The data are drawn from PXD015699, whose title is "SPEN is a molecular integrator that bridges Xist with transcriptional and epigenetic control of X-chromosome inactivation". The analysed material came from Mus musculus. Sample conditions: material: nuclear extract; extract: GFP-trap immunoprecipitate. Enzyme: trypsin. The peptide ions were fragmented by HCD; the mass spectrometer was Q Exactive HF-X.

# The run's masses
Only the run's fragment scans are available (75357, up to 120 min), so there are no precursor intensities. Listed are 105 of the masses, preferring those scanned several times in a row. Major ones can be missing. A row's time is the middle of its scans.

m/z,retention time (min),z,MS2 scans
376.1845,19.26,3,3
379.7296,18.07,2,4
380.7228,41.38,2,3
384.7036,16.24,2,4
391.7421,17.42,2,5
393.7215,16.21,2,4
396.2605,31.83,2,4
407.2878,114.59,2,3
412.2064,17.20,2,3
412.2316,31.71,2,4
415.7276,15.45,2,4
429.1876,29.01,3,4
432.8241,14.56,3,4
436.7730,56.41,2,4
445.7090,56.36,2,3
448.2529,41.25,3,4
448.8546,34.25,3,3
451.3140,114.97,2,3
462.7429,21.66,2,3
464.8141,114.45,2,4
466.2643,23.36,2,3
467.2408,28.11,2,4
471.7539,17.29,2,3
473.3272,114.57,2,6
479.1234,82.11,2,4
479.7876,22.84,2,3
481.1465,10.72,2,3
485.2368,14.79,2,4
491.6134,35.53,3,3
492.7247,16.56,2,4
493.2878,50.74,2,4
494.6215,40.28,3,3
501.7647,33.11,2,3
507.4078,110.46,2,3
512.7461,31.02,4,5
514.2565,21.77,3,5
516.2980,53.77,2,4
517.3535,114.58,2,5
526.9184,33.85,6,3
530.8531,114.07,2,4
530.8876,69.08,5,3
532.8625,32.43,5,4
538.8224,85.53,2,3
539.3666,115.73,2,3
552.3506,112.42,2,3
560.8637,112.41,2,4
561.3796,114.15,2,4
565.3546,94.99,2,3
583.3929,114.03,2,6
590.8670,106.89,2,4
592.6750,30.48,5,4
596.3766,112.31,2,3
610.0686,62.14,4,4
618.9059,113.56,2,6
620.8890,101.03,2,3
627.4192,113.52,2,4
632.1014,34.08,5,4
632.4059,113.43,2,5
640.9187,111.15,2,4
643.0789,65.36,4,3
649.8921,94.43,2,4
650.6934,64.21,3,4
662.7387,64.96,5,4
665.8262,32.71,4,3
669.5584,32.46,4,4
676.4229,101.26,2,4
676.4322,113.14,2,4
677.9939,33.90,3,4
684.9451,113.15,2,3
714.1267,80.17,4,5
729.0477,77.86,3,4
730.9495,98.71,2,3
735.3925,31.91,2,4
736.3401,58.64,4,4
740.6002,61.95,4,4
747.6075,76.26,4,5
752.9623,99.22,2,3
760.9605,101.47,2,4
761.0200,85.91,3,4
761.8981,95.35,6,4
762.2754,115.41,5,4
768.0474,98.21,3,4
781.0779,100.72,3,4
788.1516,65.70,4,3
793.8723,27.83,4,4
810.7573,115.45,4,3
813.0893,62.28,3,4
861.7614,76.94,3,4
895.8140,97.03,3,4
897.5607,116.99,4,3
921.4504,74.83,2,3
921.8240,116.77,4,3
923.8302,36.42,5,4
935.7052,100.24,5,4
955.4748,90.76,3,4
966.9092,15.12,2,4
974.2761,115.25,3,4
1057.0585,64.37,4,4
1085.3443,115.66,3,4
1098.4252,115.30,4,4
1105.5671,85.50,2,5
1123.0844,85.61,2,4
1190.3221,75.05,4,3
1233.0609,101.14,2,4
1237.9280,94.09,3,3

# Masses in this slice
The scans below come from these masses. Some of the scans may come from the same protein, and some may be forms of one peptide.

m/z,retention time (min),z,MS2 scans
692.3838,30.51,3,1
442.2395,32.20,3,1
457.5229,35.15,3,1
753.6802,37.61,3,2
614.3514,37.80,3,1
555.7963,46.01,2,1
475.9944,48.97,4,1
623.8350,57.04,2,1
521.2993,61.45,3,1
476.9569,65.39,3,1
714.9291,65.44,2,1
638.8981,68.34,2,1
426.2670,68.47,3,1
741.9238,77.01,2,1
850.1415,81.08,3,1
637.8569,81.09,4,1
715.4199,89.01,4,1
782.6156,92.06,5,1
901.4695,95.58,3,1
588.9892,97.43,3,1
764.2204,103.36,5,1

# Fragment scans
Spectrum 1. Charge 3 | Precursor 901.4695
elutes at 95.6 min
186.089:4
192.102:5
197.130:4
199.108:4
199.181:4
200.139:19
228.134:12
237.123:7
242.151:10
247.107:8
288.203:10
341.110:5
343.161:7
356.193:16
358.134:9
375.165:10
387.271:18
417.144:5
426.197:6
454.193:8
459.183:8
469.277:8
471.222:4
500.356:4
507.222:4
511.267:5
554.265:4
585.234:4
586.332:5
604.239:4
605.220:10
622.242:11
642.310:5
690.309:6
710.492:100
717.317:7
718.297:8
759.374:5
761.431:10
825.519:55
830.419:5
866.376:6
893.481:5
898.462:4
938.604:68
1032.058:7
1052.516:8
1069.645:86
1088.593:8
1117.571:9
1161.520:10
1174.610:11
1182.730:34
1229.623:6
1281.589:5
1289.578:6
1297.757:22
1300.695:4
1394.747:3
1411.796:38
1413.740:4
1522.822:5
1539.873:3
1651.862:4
Identified fragments: a2 (200.139); b2 (228.134); b3 (356.193); b4 (469.277); y6 (759.374); y7 (830.419); y18-NH3²⁺ (1052.516); y19²⁺ (1117.571); y10 (1161.520); y21-NH3²⁺ (1229.623); y11 (1289.578)
Top candidate: NLQLIQSIKDFLQSDEACFSKFK [good, 90%]
Protein: E3 ubiquitin-protein ligase ZNF598 (Znf598, Q80YR4)

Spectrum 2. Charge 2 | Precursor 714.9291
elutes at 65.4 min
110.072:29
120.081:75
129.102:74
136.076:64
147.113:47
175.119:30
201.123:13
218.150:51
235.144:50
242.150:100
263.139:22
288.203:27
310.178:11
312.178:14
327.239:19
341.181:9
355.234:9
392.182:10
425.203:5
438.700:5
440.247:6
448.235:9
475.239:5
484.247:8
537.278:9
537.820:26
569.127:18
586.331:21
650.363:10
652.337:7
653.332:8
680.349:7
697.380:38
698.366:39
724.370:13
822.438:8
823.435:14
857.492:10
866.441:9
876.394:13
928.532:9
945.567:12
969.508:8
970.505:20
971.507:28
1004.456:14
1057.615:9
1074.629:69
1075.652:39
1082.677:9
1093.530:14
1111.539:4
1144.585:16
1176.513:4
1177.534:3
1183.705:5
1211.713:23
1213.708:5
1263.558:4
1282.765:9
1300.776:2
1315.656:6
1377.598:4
Identified fragments: imm F (120.081); y1-H2O (129.102); y1 (147.113); y2-NH3 (201.123); y2 (218.150); b3 (242.150); a4 (327.239); b4 (355.234); y4 (448.235); y9²⁺ (537.820); y9-NH3 (1057.615); y9 (1074.629); b10 (1082.677); b11 (1211.713); b12 (1282.765)
Top candidate: AGLIPIRFITEAK [good, 95%]
Protein: S1 RNA-binding domain-containing protein 1 (Srbd1, Q497V5)

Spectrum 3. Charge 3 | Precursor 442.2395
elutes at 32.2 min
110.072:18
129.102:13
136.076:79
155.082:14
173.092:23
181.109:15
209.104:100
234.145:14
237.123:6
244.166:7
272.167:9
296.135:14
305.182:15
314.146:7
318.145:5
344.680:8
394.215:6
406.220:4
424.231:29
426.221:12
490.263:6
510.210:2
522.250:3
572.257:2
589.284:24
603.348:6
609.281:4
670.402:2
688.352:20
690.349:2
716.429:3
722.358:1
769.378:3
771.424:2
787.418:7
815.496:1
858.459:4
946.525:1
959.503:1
Identified fragments: imm H (110.072); y1-H2O (129.102); y4-NH3²⁺ (237.123); b6-H2O²⁺ (296.135); y4 (490.263); b5 (510.210); y5 (603.348); b6 (609.281); y6 (716.429); b7 (722.358); y7 (815.496); y8 (946.525)
Top candidate: SPGHMVILNQTK [good, 90%]
Protein: SAFB-like transcription modulator (Sltm, Q8CH25)
Probable co-eluting peptide: EAYTAVVYHNR [z=3] - y3 (426.221); y4 (589.284); y5 (688.352); y6 (787.418); y7 (858.459); y8 (959.503)

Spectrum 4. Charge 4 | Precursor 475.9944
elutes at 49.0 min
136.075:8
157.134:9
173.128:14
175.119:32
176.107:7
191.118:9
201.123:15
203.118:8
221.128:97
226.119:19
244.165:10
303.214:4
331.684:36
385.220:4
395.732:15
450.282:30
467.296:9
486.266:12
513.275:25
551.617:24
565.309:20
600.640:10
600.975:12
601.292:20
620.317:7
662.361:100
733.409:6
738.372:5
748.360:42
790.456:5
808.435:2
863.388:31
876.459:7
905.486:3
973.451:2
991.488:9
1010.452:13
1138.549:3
Identified fragments: y1 (175.119); a2 (221.128); y2 (303.214); y5²⁺ (331.684); internal-DIR (385.220); y6²⁺ (395.732); y3 (450.282); internal-DIRT (486.266); y12³⁺ (513.275); y13³⁺ (551.617); y4 (565.309); y14³⁺ (600.640); y14³⁺ 13C (600.975); y5 (662.361); y6 (790.456); y7 (905.486)
Top candidate: TFDIRTDFDKPDFKR [firm, 99%]
Protein: S1 RNA-binding domain-containing protein 1 (Srbd1, Q497V5)

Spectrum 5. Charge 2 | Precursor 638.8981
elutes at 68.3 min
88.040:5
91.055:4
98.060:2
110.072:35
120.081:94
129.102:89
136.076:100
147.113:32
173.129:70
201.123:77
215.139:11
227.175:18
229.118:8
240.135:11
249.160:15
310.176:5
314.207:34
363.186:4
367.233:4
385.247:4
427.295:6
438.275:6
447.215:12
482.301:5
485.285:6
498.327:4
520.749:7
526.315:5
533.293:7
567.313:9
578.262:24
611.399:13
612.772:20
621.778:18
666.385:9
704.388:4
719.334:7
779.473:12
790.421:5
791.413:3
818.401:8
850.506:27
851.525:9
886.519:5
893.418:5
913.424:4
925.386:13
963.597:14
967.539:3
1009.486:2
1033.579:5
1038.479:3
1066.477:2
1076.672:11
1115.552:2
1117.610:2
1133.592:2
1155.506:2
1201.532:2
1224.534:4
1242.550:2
Identified fragments: y1-H2O (129.102); imm Y (136.076); y1 (147.113); a2 (173.129); b2 (201.123); internal-IL (227.175); internal-VE (229.118); y2 (310.176); b3 (314.207); b4 (427.295); y3 (438.275); y8²⁺ (482.301); b5 (498.327); y4 (567.313); y5 (666.385); y6 (779.473); y7 (850.506); y8 (963.597); y9 (1076.672)
Top candidate: SILLALVEKYK [firm, 99%]
Protein: Myb/SANT-like DNA-binding domain-containing protein 3 (Msantd3, Q9CR78)

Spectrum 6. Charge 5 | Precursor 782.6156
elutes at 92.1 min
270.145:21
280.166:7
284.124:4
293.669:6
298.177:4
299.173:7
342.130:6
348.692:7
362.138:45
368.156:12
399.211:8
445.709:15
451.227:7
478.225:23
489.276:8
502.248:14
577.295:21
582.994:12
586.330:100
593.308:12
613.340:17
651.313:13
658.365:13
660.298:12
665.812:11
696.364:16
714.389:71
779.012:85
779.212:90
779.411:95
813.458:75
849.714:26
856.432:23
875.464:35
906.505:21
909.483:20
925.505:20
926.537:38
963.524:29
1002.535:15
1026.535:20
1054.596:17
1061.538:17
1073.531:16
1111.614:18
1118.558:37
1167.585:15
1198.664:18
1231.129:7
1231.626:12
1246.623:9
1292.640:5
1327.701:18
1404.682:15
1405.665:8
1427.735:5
Identified fragments: b3-NH3 (368.156); y3 (399.211); b8-H2O²⁺ (445.709); b9-H2O²⁺ (502.248); y5 (613.340); y12²⁺ (696.364); precursor-NH3⁵⁺ (779.012); precursor-NH3⁵⁺ 13C (779.212); precursor-NH3⁵⁺ 13C2 (779.411); y7 (856.432); y24³⁺ (925.505); y9 (1026.535); b19-NH3²⁺ (1073.531); y21²⁺ (1231.129); y21²⁺ 13C (1231.626); y11 (1292.640)
Top candidate: QQQEGLSHLISIIKDDLEDIKLVEHGLNETIHSR at M+1 [tentative, 55%]
Protein: Nuclear pore complex protein Nup54 (Nup54, Q8BTS4), if the peptide is right

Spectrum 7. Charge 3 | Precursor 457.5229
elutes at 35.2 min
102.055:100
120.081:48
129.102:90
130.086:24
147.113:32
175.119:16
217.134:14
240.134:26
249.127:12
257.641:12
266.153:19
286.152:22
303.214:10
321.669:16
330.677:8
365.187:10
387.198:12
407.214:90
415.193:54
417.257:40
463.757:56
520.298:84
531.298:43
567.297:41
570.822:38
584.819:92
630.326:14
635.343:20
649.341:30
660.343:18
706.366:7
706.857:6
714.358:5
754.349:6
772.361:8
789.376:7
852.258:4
Identified fragments: no ion series assigned
Top candidate: not identified

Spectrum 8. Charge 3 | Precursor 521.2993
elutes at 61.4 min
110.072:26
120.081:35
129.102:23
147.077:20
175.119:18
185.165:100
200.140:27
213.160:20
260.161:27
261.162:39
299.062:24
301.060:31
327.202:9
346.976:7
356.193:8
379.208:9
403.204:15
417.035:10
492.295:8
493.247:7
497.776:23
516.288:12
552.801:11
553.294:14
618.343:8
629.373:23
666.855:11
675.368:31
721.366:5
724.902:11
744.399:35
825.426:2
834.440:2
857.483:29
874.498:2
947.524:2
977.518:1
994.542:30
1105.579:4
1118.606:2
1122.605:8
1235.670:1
Identified fragments: imm H (110.072); y1 (175.119); a2 (185.165); b2 (213.160); b3 (327.202); internal-NLQ (356.193); internal-LQH (379.208); y3 (403.204); internal-LQHL (492.295); y8²⁺ (497.776); y4 (516.288); y9-H2O²⁺ (552.801); y9-NH3²⁺ (553.294); y10²⁺ (618.343); y5 (629.373); y11-NH3²⁺ (666.855); y11²⁺ (675.368); y12²⁺ (724.902); y6 (744.399); y7 (857.483); y8-NH3 (977.518); y8 (994.542); y9-NH3 (1105.579); y9 (1122.605)
Top candidate: LVNLQHLDLLNNR [firm, 99%]
Protein: Leucine-rich repeat-containing protein 59 (Lrrc59, Q922Q8)

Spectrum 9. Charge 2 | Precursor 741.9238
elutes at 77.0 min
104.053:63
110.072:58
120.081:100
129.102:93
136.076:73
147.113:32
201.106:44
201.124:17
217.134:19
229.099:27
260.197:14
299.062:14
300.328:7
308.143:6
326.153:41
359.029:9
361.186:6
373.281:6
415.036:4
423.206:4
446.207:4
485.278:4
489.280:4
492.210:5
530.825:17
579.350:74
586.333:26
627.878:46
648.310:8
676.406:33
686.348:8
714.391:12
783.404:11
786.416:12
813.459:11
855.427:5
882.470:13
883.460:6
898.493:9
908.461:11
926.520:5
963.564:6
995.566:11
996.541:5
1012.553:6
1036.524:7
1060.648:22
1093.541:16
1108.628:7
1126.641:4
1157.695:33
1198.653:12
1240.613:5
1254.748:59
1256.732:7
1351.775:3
Identified fragments: imm M (104.053); imm F (120.081); y1-H2O (129.102); y1 (147.113); a2 (201.106); internal-TV (201.124); b2 (229.099); y2 (260.197); b3-H2O (308.143); b3 (326.153); y3 (373.281); b4 (423.206); y10²⁺ (530.825); y11²⁺ (579.350); y12²⁺ (627.878); y13²⁺ (676.406); y10 (1060.648); y11 (1157.695); y12 (1254.748)
Top candidate: MPPPPGFSTVVLLK [firm, 99%]
Protein: E3 ubiquitin-protein ligase ZNF598 (Znf598, Q80YR4)

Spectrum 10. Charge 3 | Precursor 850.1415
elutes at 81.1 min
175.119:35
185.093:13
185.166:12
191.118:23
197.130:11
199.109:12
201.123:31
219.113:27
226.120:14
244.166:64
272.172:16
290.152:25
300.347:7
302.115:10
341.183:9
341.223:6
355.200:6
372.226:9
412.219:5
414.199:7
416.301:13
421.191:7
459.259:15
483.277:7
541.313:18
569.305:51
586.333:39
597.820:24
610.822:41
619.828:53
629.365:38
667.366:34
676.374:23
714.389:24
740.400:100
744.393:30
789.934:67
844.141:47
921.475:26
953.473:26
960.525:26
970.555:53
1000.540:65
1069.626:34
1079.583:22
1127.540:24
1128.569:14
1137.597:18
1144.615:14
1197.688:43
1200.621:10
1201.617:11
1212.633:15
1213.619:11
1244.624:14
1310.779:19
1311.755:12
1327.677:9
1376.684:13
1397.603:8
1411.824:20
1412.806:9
Identified fragments: internal-TV (201.123); internal-QP (226.120); y2 (244.166); b6-H2O²⁺ (341.183); y3-NH3 (355.200); y3 (372.226); y4 (459.259); b10²⁺ (569.305); b11-H2O²⁺ (610.822); b11²⁺ (619.828); y6 (629.365); b12-H2O²⁺ (667.366); b12²⁺ (676.374); b13²⁺ (740.400); y7 (744.393); b14²⁺ (789.934); precursor-H2O³⁺ (844.141); b17²⁺ (960.525); y9 (970.555); b9 (1000.540); y10 (1069.626); b10 (1137.597); b21-NH3²⁺ (1144.615); y11 (1197.688); y12 (1310.779); y13 (1411.824)
Top candidate: TAERLQTTVHTLQVIIDGLSQPK [firm, 99%]
Protein: S1 RNA-binding domain-containing protein 1 (Srbd1, Q497V5)

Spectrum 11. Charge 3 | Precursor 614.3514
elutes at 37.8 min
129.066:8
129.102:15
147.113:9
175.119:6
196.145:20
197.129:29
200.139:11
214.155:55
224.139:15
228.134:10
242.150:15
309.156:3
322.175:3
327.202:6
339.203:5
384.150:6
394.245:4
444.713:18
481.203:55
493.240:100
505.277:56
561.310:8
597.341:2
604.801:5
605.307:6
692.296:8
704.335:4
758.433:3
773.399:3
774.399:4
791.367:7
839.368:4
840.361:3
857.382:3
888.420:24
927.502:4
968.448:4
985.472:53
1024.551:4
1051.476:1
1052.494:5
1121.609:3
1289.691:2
Identified fragments: y1-H2O (129.102); y1 (147.113); a2 (200.139); b2 (228.134); b3 (327.202); y10²⁺ (561.310); y8 (927.502); y9 (1024.551); y10 (1121.609); y12 (1289.691)
Top candidate: NLVPKPAPPPSKPNAWK [good, 90%]
Protein: Vasculin-like protein 1 (Gpbp1l1, Q6NZP2)

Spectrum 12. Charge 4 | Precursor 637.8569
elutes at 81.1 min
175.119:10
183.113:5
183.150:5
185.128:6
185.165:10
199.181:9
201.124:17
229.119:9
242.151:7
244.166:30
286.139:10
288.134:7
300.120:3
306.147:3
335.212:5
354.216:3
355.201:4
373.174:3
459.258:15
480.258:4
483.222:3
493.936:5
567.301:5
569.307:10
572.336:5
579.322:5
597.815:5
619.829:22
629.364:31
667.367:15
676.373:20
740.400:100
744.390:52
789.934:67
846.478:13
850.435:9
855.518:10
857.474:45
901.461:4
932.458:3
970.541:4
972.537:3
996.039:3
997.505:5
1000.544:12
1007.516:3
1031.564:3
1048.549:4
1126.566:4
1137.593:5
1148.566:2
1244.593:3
The same neutral mass as scan 10, at another charge and at about the same time. Shared peaks include scan 10's b11²⁺, b12²⁺, b13²⁺, b14²⁺, y2, y4, y6 and y7.
Identified fragments: internal-TV-H2O (183.113); internal-TV (201.124); internal-ID (229.119); internal-LQ (242.151); y2 (244.166); internal-IDG (286.139); y3-H2O (354.216); y3-NH3 (355.201); internal-DGLS (373.174); y4 (459.258); internal-HTLQ (480.258); b13³⁺ (493.936); b10²⁺ (569.307); y5 (572.336); b11²⁺ (619.829); y6 (629.364); b12-H2O²⁺ (667.367); b12²⁺ (676.373); b13²⁺ (740.400); y7 (744.390); b14²⁺ (789.934); b15²⁺ (846.478); y8 (857.474); b9 (1000.544); b10 (1137.593)
Top candidate: TAERLQTTVHTLQVIIDGLSQPK [firm, 99%]
Protein: S1 RNA-binding domain-containing protein 1 (Srbd1, Q497V5)

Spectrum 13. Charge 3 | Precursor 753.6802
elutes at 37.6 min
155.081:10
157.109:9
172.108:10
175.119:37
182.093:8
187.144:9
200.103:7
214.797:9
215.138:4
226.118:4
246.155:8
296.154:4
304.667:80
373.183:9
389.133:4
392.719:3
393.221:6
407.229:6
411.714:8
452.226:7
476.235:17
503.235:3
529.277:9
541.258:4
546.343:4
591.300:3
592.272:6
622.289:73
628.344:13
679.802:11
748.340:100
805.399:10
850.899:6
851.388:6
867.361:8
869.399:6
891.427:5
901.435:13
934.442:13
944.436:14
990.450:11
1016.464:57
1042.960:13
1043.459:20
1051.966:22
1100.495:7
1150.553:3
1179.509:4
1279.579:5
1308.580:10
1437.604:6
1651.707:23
Identified fragments: y1-H2O (157.109); y1 (175.119); y4-NH3²⁺ (296.154); y4²⁺ (304.667); b3 (373.183); internal-SGED (389.133); y6²⁺ (411.714); y3 (452.226); y7²⁺ (476.235); b5 (529.277); y4-NH3 (591.300); y9²⁺ (622.289); b6 (628.344); y10²⁺ (679.802); y6-NH3 (805.399); b9 (901.435); y7-NH3 (934.442); b10 (1016.464); b18²⁺ (1042.960); y18-NH3²⁺ (1043.459); y18²⁺ (1051.966); b12 (1308.580); b13 (1437.604); b15 (1651.707)
Top candidate: RSEGVVSGEDYEEVDRYNR [firm, 99%]
Protein: E3 ubiquitin-protein ligase ZNF598 (Znf598, Q80YR4)

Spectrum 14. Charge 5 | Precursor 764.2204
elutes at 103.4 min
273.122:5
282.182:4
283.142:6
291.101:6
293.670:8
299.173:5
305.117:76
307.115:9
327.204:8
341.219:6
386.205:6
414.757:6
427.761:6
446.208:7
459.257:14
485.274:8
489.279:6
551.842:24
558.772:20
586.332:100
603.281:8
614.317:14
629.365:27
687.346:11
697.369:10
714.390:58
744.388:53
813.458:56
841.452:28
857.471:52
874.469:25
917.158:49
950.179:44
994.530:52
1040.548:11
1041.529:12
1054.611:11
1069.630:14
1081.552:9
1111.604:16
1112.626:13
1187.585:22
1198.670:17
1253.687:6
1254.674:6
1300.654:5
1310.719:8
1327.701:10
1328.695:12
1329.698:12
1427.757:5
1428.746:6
Compared with scan 10, the neutral mass is about 1268.66 Da heavier. Shared peaks include scan 10's y4, y6, y7 and y10.
Identified fragments: b3 (327.204); y4 (459.257); y6 (629.365); y7 (744.388); y8 (857.471); y10 (1069.630)
Top candidate: INVSLGKEGIEETAERLQTTVHTLQVIIDGLSQPK [tentative, 60%]
Protein: S1 RNA-binding domain-containing protein 1 (Srbd1, Q497V5), if the peptide is right

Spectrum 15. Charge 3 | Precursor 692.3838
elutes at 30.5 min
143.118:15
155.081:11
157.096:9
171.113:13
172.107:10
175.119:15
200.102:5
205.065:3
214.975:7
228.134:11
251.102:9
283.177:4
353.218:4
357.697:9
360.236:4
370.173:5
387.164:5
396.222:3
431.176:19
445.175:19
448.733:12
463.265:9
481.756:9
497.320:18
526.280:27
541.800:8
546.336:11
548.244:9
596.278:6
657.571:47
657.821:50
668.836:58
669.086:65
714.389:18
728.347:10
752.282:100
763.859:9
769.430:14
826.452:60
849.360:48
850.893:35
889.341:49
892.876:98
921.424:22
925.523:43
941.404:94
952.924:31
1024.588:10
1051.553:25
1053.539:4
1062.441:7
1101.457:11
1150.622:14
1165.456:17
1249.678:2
Identified fragments: b4-NH3 (396.222); y9²⁺ (463.265); b10-H2O²⁺ (481.756); y4 (497.320); b11²⁺ (526.280); y7 (769.430); y8 (826.452); y9 (925.523); y10 (1024.588); b11 (1051.553); b12 (1150.622); b13 (1249.678)
Top candidate: KGNLPTPGSQAVVGGSQPPRK [good, 90%]
Protein: E3 ubiquitin-protein ligase ZNF598 (Znf598, Q80YR4)
Probable co-eluting peptide: DRDYSDHPSGGSYRDSYESYGNSR [z=4] - y1 (175.119); b3 (387.164); y5 (596.278); b6 (752.282); b7 (889.341)

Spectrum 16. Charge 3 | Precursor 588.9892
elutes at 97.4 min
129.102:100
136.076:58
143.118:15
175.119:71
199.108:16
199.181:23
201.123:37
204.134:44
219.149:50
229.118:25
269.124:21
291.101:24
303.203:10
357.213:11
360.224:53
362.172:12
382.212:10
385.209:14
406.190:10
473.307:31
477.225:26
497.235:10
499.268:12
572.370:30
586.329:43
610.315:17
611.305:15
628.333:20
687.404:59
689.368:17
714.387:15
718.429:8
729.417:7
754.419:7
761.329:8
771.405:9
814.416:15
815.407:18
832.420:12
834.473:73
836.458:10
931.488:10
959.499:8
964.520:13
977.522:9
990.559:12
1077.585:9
Identified fragments: y1-H2O (129.102); a2 (201.123); y2 (204.134); b2 (229.118); y3 (303.203); y4 (360.224); internal-FVD (362.172); internal-VDIG (385.209); y5 (473.307); b5-H2O (497.235); b6-H2O (610.315); b6-NH3 (611.305); b6 (628.333); y7 (687.404); b8-H2O (814.416); b8 (832.420); y8 (834.473); b9 (931.488); y10 (990.559)
Top candidate: VENATLFGVFVDIGVGK [firm, 98%]
Protein: S1 RNA-binding domain-containing protein 1 (Srbd1, Q497V5)

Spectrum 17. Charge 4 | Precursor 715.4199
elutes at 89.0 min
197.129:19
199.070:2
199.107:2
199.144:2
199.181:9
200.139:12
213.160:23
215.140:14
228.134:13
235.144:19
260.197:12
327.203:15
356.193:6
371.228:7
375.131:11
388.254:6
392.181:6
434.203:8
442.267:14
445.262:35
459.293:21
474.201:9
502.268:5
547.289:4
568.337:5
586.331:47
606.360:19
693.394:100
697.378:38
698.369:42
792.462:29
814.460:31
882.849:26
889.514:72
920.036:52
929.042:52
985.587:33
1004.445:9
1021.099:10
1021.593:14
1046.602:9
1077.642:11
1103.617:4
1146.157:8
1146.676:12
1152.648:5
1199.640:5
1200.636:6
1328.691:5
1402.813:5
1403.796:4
Relative to scan 8, this peptide measures about 1296.77 Da heavier. The peaks in common include that scan's b2 and b3. Shifted by that mass, divided by the ion's charge: scan 8's y8²⁺ to 1146.157 (y20²⁺ here).
Identified fragments: internal-PV (197.129); internal-NL-CO (200.139); b2 (213.160); internal-TL (215.140); internal-NL (228.134); y2 (260.197); b3 (327.203); internal-NLQ (356.193); y3-NH3 (371.228); y3 (388.254); internal-SFAQ (434.203); y4-NH3 (442.267); y8²⁺ (445.262); y4 (459.293); internal-PVSFA (502.268); y5 (606.360); y6 (693.394); y7 (792.462); y23³⁺ (882.849); y8 (889.514); b16-H2O²⁺ (920.036); b16²⁺ (929.042); b17²⁺ (985.587); y18²⁺ (1021.099); y18²⁺ 13C (1021.593); b9 (1046.602); y19²⁺ (1077.642); y20²⁺ (1146.157)
Top candidate: LVNLQHLDLLNNRLVTLPVSFAQLK [firm, 99%]
Protein: Leucine-rich repeat-containing protein 59 (Lrrc59, Q922Q8)

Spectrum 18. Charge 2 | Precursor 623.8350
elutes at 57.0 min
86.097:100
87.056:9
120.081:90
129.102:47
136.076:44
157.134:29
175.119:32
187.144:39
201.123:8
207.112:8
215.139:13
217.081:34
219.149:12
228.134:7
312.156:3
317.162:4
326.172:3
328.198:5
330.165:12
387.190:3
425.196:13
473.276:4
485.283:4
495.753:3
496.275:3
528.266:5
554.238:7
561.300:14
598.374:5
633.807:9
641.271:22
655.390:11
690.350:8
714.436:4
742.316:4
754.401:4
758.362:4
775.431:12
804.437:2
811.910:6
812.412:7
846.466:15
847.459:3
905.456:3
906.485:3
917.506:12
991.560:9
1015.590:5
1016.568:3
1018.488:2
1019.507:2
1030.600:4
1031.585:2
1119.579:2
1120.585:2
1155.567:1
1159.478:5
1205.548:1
Identified fragments: imm L/I (86.097); y1 (175.119); b2 (217.081); b3-H2O (312.156); b3 (330.165); internal-GLSE (387.190); y5 (561.300); y7 (775.431); y8 (846.466); y9 (917.506); y10 (1030.600)
Top candidate: SELAATLGLSER [firm, 99%]
Protein: Homeobox protein CDX-2 (Cdx2, P43241)

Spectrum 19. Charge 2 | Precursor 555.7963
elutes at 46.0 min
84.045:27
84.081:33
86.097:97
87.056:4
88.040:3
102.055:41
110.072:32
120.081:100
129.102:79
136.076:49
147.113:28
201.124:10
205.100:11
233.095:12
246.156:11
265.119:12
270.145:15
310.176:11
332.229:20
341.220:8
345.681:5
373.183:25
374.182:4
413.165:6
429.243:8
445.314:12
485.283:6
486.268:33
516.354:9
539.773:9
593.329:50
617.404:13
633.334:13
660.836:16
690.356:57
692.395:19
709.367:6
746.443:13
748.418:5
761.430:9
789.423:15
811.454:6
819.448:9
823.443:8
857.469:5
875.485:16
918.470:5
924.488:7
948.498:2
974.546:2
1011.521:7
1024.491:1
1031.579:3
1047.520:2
Identified fragments: imm K-NH3 (84.081); y1-H2O (129.102); imm Y (136.076); y1 (147.113); b3-H2O (270.145); y2 (310.176); y5 (593.329); y6 (692.395); y7 (823.443); y8 (924.488); y9 (1011.521)
Top candidate: VSTMVPSVYK [firm, 99%]
Protein: Vasculin-like protein 1 (Gpbp1l1, Q6NZP2)
Probable co-eluting peptide: RTDIFGVEETAIGKK [z=3] - y3 (332.229); b3 (373.183); y4 (445.314); b4 (486.268); y5 (516.354); b5 (633.334); b6 (690.356); y7 (746.443); b7 (789.423); y8 (875.485); b8 (918.470); y9 (974.546); y10 (1031.579)

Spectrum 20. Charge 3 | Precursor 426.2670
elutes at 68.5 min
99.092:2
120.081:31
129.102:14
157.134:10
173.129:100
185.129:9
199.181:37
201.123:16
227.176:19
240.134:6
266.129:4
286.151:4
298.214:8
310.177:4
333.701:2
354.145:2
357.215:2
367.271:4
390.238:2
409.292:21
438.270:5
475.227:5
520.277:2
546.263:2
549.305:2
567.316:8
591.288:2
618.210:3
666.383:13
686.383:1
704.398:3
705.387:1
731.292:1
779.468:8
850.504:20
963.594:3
Same neutral mass as scan 5, in a different charge state and at about the same time. The peaks in common include scan 5's b2, y2, y3, y4, y5, y6, y7 and y8.
Identified fragments: y1-H2O (129.102); internal-LA-CO (157.134); a2 (173.129); internal-LA (185.129); internal-IL-CO (199.181); b2 (201.123); internal-IL (227.176); internal-LLA (298.214); y2 (310.177); internal-VEK (357.215); y6²⁺ (390.238); y3 (438.270); internal-VEKY (520.277); y4-H2O (549.305); y4 (567.316); y5 (666.383); y6 (779.468); y7 (850.504); y8 (963.594)
Top candidate: SILLALVEKYK [firm, 99%]
Protein: Myb/SANT-like DNA-binding domain-containing protein 3 (Msantd3, Q9CR78)

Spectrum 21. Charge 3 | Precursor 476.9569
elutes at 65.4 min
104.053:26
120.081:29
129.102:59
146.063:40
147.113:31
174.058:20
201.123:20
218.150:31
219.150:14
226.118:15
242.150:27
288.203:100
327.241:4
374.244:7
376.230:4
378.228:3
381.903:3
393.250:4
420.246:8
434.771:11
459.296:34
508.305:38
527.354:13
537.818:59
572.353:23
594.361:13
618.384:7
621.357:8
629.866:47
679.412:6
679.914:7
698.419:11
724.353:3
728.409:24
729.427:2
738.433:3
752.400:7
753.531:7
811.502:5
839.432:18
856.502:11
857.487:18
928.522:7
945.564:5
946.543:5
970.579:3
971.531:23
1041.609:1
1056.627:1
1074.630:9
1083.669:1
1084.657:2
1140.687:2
Same neutral mass as scan 2, at another charge and at about the same time. The peaks in common include scan 2's b3, y1, y2, y9 and y9²⁺.
Identified fragments: imm F (120.081); y1-H2O (129.102); y1 (147.113); y2-NH3 (201.123); y2 (218.150); b3 (242.150); b8²⁺ (434.771); y9²⁺ (537.818); y10²⁺ (594.361); y12²⁺ (679.412); y12²⁺ 13C (679.914); y9-H2O (1056.627); y9 (1074.630)
Top candidate: AGLIPIRFITEAK [firm, 99%]
Protein: S1 RNA-binding domain-containing protein 1 (Srbd1, Q497V5)
Probable co-eluting peptide: ISMDIFVK [z=2] - y3 (393.250); y5 (621.357); y6 (752.400); y7 (839.432)

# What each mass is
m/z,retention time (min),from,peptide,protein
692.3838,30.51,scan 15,KGNLPTPGSQAVVGGSQPPRK,Znf598
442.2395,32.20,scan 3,SPGHMVILNQTK,Sltm
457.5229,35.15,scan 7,unlabelled,-
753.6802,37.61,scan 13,RSEGVVSGEDYEEVDRYNR,Znf598
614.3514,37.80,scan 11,NLVPKPAPPPSKPNAWK,Gpbp1l1
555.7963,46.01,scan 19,VSTMVPSVYK,Gpbp1l1
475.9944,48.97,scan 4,TFDIRTDFDKPDFKR,Srbd1
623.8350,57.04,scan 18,SELAATLGLSER,Cdx2
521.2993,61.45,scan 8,LVNLQHLDLLNNR,Lrrc59
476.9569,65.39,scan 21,AGLIPIRFITEAK,Srbd1
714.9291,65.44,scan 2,AGLIPIRFITEAK,Srbd1
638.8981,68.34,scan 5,SILLALVEKYK,Msantd3
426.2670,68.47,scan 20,SILLALVEKYK,Msantd3
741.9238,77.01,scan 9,MPPPPGFSTVVLLK,Znf598
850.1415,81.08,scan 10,TAERLQTTVHTLQVIIDGLSQPK,Srbd1
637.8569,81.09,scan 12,TAERLQTTVHTLQVIIDGLSQPK,Srbd1
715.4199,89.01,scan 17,LVNLQHLDLLNNRLVTLPVSFAQLK,Lrrc59
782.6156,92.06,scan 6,QQQEGLSHLISIIKDDLEDIKLVEHGLNETIHSR at M+1 (uncertain),"Nup54, if the peptide is right"
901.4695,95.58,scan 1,NLQLIQSIKDFLQSDEACFSKFK,Znf598
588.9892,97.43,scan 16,VENATLFGVFVDIGVGK,Srbd1
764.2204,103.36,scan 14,INVSLGKEGIEETAERLQTTVHTLQVIIDGLSQPK (uncertain),"Srbd1, if the peptide is right"

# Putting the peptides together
- Scans 1, 9, 13 and 15: 4 peptides of E3 ubiquitin-protein ligase ZNF598 (Znf598, Q80YR4). These scans cover residues 294-312, 509-529, 678-691 and 761-783 of its 908 residues.
- Scans 2, 4, 10, 12, 16 and 21: 4 peptides of S1 RNA-binding domain-containing protein 1 (Srbd1, Q497V5). These scans cover residues 858-895 and 913-942 of its 982 residues. Scan 14 may belong here too.
- Scans 8 and 17: 2 peptides of Leucine-rich repeat-containing protein 59 (Lrrc59, Q922Q8). These scans cover residues 84-108 of its 307 residues.
- Scans 11 and 19: 2 peptides of Vasculin-like protein 1 (Gpbp1l1, Q6NZP2). These scans cover residues 224-250 of its 473 residues.